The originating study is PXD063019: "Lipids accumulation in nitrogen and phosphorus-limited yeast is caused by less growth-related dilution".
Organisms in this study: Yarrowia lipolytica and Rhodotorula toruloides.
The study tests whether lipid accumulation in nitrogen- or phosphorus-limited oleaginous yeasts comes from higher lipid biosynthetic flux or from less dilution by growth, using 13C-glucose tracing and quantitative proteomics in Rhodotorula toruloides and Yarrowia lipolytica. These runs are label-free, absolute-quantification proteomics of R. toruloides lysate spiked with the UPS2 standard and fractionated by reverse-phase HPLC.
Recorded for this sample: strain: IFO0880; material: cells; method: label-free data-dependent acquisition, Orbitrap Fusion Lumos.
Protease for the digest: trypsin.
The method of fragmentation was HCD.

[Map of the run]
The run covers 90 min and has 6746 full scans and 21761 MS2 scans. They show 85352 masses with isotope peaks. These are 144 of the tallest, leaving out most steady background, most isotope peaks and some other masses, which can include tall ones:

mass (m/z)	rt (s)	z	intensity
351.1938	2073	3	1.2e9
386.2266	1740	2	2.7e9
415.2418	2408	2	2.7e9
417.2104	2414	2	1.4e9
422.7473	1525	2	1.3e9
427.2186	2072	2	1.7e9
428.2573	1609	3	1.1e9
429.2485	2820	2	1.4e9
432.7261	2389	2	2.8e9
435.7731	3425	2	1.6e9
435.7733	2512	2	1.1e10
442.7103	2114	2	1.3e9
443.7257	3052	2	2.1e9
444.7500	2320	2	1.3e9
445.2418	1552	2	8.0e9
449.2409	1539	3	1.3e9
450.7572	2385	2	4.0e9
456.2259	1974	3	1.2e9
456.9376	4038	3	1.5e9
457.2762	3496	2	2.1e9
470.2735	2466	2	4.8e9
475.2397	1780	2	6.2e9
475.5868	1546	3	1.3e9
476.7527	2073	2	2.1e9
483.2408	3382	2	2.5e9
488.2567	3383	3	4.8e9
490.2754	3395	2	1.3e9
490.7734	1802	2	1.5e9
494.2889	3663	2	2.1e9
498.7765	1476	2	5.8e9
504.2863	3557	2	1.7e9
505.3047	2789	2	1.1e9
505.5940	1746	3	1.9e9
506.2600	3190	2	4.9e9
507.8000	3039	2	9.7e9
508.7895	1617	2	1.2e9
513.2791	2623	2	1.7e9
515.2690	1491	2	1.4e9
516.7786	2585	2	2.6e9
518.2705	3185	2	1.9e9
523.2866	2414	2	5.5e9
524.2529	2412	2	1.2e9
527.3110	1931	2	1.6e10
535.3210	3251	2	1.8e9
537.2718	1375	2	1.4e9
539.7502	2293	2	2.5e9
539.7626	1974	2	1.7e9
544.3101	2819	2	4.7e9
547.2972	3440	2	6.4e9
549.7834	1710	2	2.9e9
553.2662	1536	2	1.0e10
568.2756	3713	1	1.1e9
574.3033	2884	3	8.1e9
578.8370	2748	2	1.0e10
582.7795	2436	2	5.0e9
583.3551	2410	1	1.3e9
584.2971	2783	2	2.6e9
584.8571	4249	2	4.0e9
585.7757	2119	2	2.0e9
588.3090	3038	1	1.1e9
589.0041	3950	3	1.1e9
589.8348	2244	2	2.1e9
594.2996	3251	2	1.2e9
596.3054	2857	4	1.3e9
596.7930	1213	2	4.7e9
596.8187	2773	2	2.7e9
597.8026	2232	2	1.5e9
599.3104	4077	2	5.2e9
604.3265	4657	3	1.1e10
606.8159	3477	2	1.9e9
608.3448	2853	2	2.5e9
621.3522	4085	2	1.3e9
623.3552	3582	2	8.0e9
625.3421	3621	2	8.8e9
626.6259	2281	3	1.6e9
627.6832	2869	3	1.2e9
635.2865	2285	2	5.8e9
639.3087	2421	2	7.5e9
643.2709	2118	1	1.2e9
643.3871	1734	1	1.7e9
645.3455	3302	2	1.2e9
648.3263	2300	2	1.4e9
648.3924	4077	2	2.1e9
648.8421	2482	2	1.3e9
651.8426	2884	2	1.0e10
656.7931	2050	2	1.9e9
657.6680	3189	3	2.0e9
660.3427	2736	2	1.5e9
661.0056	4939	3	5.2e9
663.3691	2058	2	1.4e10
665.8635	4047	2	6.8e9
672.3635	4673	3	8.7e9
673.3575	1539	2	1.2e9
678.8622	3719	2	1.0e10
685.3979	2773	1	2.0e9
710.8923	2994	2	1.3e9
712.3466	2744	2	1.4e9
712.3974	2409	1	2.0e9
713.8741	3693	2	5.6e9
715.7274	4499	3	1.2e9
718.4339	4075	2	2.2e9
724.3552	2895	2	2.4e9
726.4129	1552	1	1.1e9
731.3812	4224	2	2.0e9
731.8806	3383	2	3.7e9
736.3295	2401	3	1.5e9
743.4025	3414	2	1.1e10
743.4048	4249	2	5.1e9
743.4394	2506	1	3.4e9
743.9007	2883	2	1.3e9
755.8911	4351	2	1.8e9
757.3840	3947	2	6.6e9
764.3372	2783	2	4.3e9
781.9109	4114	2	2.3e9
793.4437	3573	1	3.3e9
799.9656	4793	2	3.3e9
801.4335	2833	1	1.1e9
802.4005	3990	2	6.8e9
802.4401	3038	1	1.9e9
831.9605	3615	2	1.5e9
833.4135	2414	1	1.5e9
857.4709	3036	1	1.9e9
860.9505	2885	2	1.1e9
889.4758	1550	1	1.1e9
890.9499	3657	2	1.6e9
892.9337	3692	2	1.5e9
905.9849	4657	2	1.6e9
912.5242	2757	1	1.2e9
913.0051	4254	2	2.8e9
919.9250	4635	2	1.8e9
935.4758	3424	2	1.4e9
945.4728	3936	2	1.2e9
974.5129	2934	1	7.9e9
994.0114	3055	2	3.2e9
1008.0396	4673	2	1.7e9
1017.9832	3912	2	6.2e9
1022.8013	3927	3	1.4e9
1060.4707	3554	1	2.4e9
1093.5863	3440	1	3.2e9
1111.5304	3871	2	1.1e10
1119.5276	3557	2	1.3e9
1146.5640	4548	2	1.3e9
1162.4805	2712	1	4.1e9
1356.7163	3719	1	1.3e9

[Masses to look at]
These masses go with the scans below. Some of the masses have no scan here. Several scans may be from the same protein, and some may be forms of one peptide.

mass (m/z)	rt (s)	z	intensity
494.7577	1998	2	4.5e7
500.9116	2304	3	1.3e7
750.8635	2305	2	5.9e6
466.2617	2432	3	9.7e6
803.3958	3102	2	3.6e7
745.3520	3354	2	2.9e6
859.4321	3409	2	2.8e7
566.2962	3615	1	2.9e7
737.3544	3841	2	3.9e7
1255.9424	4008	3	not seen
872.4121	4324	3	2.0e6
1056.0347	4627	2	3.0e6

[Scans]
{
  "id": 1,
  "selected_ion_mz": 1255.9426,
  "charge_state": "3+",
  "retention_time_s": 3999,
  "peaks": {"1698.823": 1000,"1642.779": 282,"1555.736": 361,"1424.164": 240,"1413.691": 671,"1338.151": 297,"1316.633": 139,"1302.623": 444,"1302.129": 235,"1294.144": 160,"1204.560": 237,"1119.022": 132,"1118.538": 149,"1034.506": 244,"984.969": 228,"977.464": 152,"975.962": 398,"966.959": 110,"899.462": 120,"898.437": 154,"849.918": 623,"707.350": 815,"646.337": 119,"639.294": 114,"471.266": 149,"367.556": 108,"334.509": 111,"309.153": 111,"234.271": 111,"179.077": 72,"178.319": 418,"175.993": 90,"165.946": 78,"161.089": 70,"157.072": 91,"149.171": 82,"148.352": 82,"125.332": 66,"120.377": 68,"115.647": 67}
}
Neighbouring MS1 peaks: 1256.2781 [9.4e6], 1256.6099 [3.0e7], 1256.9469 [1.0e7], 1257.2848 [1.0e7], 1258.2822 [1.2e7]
Identified fragments:
1698.823 y18
707.350 y15^2
1413.691 y15
849.918 y18^2
975.962 b20-H2O^2
1555.736 b15
1642.779 b16
1034.506 b21^2
984.969 b20^2
977.464 b9
1118.538 y12
1316.633 y14
899.462 y19^2
639.294 b13-H2O^2
Assignment: SRPESVYSASGSSFISPASAVPSTPPTSVGGGDGLAETR, probability 0.60

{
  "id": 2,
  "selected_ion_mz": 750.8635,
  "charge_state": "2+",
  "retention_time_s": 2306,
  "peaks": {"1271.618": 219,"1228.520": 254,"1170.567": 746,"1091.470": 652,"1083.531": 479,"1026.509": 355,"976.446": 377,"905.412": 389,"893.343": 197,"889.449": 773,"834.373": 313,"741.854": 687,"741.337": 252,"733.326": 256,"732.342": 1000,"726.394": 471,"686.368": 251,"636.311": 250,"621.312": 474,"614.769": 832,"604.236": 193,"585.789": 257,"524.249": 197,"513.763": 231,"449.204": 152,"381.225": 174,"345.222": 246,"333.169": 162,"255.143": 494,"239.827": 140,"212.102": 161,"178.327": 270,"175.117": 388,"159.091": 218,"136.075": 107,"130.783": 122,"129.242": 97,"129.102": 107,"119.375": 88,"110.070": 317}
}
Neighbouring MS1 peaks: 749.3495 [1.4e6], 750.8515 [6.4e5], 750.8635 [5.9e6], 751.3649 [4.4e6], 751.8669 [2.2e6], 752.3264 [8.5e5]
Identified fragments:
889.449 y6
1170.567 y9
741.854 precursor-H2O^2
1083.531 y8
726.394 y5
175.117 y1
1026.509 y7
110.070 immonium H
585.789 y9^2
636.311 y10^2
513.763 y7^2
1271.618 y10
212.102 b3-H2O
136.075 immonium Y
Assignment: GTATSGHYFIYQR, probability 0.99

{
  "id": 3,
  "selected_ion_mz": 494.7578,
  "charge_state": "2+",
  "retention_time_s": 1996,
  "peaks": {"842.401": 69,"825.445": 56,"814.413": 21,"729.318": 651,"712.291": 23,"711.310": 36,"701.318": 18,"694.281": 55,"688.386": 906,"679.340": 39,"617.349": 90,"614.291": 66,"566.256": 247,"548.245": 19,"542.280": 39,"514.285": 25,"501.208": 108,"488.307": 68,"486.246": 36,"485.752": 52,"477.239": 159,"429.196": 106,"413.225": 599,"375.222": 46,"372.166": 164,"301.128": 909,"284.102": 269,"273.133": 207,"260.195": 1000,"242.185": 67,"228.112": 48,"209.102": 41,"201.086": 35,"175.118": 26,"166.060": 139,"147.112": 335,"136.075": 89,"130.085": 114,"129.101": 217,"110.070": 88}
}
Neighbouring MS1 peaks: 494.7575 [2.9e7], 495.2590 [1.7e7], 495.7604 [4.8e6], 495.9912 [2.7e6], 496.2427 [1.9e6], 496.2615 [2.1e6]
Identified fragments:
260.195 y2
301.128 b2
688.386 y6
729.318 b6
413.225 y7^2
147.112 y1
129.101 y1-H2O
273.133 a2
372.166 b3
130.085 y1-NH3
501.208 b4
429.196 internal AELD
617.349 y5
136.075 immonium Y
110.070 immonium H
842.401 b7
488.307 y4
242.185 y2-H2O
614.291 b5
825.445 y7
485.752 precursor-H2O^2
375.222 y3
209.102 internal HA
711.310 b6-H2O
486.246 precursor-NH3^2
201.086 internal AE
701.318 a6
Assignment: YHAELDIK, probability 0.99

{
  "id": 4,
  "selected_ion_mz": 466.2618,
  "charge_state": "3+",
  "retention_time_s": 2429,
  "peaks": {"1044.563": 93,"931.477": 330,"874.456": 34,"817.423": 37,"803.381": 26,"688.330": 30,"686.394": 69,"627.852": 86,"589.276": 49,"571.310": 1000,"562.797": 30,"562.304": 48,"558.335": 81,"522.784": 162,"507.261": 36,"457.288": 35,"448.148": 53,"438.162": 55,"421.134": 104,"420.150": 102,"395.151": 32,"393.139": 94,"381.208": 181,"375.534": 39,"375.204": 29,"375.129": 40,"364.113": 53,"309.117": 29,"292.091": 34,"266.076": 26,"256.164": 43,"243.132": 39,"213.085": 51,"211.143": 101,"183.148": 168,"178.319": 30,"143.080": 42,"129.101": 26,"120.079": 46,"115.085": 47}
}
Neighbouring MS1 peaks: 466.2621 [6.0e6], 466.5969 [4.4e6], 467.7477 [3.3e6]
Identified fragments:
571.310 y11^2
931.477 y9
381.208 y11^3
183.148 internal IP-CO
522.784 y10^2
211.143 internal IP
1044.563 y10
627.852 y12^2
558.335 y5
686.394 y6
562.304 y11-H2O^2
115.085 a2
256.164 b3
143.080 b2
457.288 y4
874.456 y8
562.797 y11-NH3^2
129.101 y1-H2O
Assignment: AAIPLGGMQTGRPK, probability 0.99

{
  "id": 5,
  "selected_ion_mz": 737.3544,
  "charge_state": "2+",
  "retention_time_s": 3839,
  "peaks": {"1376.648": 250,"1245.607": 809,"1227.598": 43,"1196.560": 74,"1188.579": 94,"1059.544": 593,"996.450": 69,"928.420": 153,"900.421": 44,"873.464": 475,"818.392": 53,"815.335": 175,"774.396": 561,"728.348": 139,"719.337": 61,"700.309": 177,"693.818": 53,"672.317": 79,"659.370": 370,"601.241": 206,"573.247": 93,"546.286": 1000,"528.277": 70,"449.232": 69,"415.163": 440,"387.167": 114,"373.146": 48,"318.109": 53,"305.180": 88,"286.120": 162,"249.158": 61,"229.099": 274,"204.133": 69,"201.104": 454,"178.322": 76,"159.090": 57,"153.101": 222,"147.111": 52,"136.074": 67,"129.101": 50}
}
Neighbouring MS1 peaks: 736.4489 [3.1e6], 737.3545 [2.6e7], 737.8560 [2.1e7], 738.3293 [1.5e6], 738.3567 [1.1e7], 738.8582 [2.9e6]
Identified fragments:
546.286 y6
1245.607 y12
1059.544 y10
774.396 y8
873.464 y9
201.104 a2
415.163 b4
659.370 y7
229.099 b2
1376.648 y13
601.241 b5
700.309 b6
815.335 b7
286.120 b3
928.420 b8
728.348 precursor-H2O^2
387.167 a4
1188.579 y11
573.247 a5
305.180 y3
672.317 a6
528.277 y6-H2O
204.133 y2
449.232 y5
159.090 immonium W
318.109 internal MGE
147.111 y1
129.101 y1-H2O
373.146 internal GEW
900.421 a8
1227.598 y12-H2O
Assignment: PMGEWVDLPGSTGK, probability 0.99

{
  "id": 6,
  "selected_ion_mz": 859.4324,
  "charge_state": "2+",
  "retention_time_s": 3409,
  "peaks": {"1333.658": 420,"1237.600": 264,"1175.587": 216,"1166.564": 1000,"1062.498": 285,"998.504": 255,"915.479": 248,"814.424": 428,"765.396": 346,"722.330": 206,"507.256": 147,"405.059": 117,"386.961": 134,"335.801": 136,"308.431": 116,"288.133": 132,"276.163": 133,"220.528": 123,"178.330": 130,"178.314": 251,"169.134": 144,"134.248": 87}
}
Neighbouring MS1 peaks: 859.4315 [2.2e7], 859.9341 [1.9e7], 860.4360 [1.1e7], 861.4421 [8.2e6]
Identified fragments:
814.424 y7
1333.658 y12
765.396 y14^2
1062.498 y9
998.504 y9-CH4SO
915.479 y8
1175.587 y10
276.163 y2
Assignment: STPVSAIM[Oxidation]TPNPMVTR, probability 0.90

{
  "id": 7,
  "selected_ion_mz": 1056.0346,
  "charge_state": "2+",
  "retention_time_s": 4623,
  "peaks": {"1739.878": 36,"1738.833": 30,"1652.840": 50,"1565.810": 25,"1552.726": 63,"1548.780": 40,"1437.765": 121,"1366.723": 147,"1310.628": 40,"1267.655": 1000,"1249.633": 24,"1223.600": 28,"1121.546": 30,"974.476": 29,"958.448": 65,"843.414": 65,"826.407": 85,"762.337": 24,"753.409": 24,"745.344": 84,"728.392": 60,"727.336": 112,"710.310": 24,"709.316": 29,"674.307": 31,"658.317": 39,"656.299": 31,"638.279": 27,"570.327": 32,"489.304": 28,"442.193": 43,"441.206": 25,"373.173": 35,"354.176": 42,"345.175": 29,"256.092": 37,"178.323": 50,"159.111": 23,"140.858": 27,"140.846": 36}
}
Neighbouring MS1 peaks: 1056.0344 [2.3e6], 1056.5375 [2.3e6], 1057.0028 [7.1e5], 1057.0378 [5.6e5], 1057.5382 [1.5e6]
Identified fragments:
1267.655 y11
1366.723 y12
1437.765 y13
727.336 b9-H2O
826.407 b10-H2O
745.344 b9
958.448 y8
843.414 y7
728.392 y6
1652.840 y15
354.176 b5-H2O
1548.780 y14-NH3
1739.878 y16
570.327 y4
674.307 b8
656.299 b8-H2O
1565.810 y14
441.206 b6-H2O
1249.633 y11-H2O
159.111 a2
Assignment: SVGGASSQAVPIVDDGTYLFK, probability 0.99

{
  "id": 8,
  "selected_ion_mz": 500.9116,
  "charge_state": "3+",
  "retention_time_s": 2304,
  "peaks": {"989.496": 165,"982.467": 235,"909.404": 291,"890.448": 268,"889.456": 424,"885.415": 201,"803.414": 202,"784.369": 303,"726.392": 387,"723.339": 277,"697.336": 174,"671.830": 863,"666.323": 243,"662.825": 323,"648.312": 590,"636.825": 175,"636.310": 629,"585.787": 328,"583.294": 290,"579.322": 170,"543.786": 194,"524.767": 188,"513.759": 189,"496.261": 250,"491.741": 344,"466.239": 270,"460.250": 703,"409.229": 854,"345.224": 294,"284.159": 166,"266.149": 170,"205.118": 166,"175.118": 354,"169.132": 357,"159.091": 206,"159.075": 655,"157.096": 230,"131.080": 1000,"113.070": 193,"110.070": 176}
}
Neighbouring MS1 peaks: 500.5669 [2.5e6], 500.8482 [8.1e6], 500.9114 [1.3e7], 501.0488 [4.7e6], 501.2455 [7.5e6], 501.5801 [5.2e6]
The same neutral mass as scan 2, at another charge and at about the same time. Recurring here: that scan's y1, y5, y6, y7^2, y9^2 and y10^2.
Identified fragments:
131.080 a2
671.830 y11^2
159.075 b2
636.310 y10^2
889.456 y6
726.392 y5
175.118 y1
585.787 y9^2
662.825 y11-H2O^2
466.239 y3
513.759 y7^2
110.070 immonium H
579.322 y4
Assignment: GTATSGHYFIYQR, probability 0.99
Probable second peptide in the scan: SALHDAAGEGMDLGR/3 at m/z 500.57, with y3 345.224, y4 460.250, y6 648.312, b7 666.323, b8 723.339, b10 909.404

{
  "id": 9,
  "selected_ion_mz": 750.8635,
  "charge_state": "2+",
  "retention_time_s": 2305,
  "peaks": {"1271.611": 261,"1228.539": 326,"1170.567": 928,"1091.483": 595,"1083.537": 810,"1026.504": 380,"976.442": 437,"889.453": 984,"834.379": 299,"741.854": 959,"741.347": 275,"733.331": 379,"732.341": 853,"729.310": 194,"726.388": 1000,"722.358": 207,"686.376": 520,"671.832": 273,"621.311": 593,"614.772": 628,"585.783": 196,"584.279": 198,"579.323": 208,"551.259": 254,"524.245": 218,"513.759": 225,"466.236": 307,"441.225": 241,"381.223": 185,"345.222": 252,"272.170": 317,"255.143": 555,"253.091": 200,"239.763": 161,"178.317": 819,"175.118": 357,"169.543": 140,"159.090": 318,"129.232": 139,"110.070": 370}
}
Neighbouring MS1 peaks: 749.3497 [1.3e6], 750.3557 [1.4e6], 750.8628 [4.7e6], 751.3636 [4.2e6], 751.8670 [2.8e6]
Same precursor as scan 2 and at about the same time. Shared peaks include scan 2's y5, y6, y7, y7^2, y8, y9, y9^2 and y10.
Identified fragments:
726.388 y5
889.453 y6
741.854 precursor-H2O^2
1170.567 y9
1083.537 y8
1026.504 y7
110.070 immonium H
175.118 y1
466.236 y3
671.832 y11^2
1271.611 y10
513.759 y7^2
579.323 y4
722.358 y12^2
585.783 y9^2
Assignment: GTATSGHYFIYQR, probability 0.99

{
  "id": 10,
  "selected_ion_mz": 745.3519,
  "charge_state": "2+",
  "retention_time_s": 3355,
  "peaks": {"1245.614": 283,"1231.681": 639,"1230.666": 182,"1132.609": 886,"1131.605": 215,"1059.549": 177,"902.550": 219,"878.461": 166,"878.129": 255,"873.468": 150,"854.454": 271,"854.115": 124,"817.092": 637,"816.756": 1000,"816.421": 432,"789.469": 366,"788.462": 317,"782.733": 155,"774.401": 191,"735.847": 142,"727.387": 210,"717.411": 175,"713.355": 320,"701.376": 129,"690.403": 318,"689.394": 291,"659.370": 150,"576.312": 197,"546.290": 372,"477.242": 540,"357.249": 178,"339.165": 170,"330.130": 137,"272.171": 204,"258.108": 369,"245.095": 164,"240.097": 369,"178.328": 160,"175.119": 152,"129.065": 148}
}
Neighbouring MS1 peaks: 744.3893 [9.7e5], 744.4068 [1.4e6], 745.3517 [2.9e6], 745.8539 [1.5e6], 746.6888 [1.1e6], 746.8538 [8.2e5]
Against scan 5, the neutral mass is about 15.99 Da heavier. The peaks in common include scan 5's y6, y7, y8, y9, y10 and y12. Shifted by that mass: that scan's b2 to 245.095.
Identified fragments:
546.290 y6
713.355 precursor-CH4SO^2
1245.614 y12
774.401 y8
1059.549 y10
245.095 b2
659.370 y7
873.468 y9
Assignment: PM[Oxidation]GEWVDLPGSTGK, probability 0.85

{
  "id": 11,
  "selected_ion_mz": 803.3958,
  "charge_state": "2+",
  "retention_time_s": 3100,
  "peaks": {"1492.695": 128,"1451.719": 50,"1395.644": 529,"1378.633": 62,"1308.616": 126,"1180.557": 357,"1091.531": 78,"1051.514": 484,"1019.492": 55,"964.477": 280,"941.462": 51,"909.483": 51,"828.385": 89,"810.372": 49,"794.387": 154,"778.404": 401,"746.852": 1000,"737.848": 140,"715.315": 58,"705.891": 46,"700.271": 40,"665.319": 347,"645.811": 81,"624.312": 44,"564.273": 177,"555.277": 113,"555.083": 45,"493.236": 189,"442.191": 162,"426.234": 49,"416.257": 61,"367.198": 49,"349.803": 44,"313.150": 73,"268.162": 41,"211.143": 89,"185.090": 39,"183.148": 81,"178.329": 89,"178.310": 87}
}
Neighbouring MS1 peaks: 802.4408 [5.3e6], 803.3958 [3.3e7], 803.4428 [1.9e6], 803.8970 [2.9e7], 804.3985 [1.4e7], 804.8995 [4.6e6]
Identified fragments:
746.852 y14^2
1395.644 y13
1051.514 y10
778.404 y8
1180.557 y11
665.319 y7
964.477 y9
493.236 y5
564.273 y6
442.191 internal PSQE
794.387 precursor-H2O^2
737.848 y14-H2O^2
1492.695 y14
1308.616 y12
555.277 b5
828.385 b7
211.143 b2
183.148 a2
645.811 y12-H2O^2
313.150 internal PSQ
941.462 b8
426.234 b4
810.372 b7-H2O
185.090 internal PS
Assignment: IPSQESWLTAGSSSR, probability 0.99

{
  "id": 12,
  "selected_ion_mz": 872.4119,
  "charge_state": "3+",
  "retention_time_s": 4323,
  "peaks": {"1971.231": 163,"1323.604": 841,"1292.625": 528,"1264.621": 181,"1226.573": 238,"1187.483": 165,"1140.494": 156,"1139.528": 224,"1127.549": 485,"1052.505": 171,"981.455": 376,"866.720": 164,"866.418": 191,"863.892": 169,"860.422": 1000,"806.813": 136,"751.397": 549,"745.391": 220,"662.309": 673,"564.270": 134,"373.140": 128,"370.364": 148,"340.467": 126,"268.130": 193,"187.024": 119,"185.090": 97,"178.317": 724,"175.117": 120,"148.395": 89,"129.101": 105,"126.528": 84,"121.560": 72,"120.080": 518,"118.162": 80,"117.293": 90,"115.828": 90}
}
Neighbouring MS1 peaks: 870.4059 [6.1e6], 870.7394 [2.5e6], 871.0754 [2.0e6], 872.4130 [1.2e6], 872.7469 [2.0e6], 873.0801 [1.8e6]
Identified fragments:
860.422 b8
1323.604 y13
662.309 y13^2
751.397 y7
1292.625 b12
120.080 b2-NH3^2
1127.549 b11-H2O
981.455 y9
1226.573 y12
1139.528 y11
745.391 b7
866.418 y8
1052.505 y10
564.270 b11-H2O^2
129.101 y1-H2O
185.090 internal PS
Assignment: VRGGDLFDPSTFPSSADDPSFVSSK, probability 0.90

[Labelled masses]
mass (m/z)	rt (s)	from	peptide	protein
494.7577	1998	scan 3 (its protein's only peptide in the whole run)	YHAELDIK	BY PROTMAP: gi|472583395|gb|EMS21038.1| MFS multidrug transporter [Rhodosporidium toruloides NP11] (A0A0K3CGU9) (rests on one peptide)
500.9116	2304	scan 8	GTATSGHYFIYQR	ubiquitinyl hydrolase 1 (A0A0K3C9Q1)
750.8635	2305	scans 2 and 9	GTATSGHYFIYQR	ubiquitinyl hydrolase 1 (A0A0K3C9Q1)
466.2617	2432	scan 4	AAIPLGGMQTGRPK	ubiquitinyl hydrolase 1 (A0A0K3C9Q1)
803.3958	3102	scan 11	IPSQESWLTAGSSSR	ubiquitinyl hydrolase 1 (A0A0K3C9Q1)
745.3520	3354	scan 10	PM[Oxidation]GEWVDLPGSTGK	ubiquitinyl hydrolase 1 (A0A0K3C9Q1)
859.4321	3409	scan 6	STPVSAIM[Oxidation]TPNPMVTR	Uncharacterized protein (A0A0K3CDS1)
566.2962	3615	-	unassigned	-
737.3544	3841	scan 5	PMGEWVDLPGSTGK	ubiquitinyl hydrolase 1 (A0A0K3C9Q1)
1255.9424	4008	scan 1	SRPESVYSASGSSFISPASAVPSTPPTSVGGGDGLAETR (uncertain)	Uncharacterized protein (A0A0K3CDS1), if the peptide is right
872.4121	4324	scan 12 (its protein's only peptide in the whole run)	VRGGDLFDPSTFPSSADDPSFVSSK	BY PROTMAP: gi|342321599|gb|EGU13532.1| Proteophosphoglycan ppg4 [Rhodotorula glutinis ATCC 204091] (A0A0K3CMN0) (rests on one peptide)
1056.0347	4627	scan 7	SVGGASSQAVPIVDDGTYLFK	Uncharacterized protein (A0A0K3CDS1)

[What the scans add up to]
- Scans 2, 4, 5, 8, 9, 10 and 11: 4 peptides of ubiquitinyl hydrolase 1 (FGENESH: predicted gene_2.633, A0A0K3C9Q1). These scans cover residues 138-151, 311-324, 660-674 and 1468-1480 of its 1536 residues.
- Scans 6 and 7: 2 peptides of Uncharacterized protein (FGENESH: predicted gene_5.106, A0A0K3CDS1). These scans cover residues 961-976 and 1302-1322 of its 1559 residues. Scan 1 may belong here too.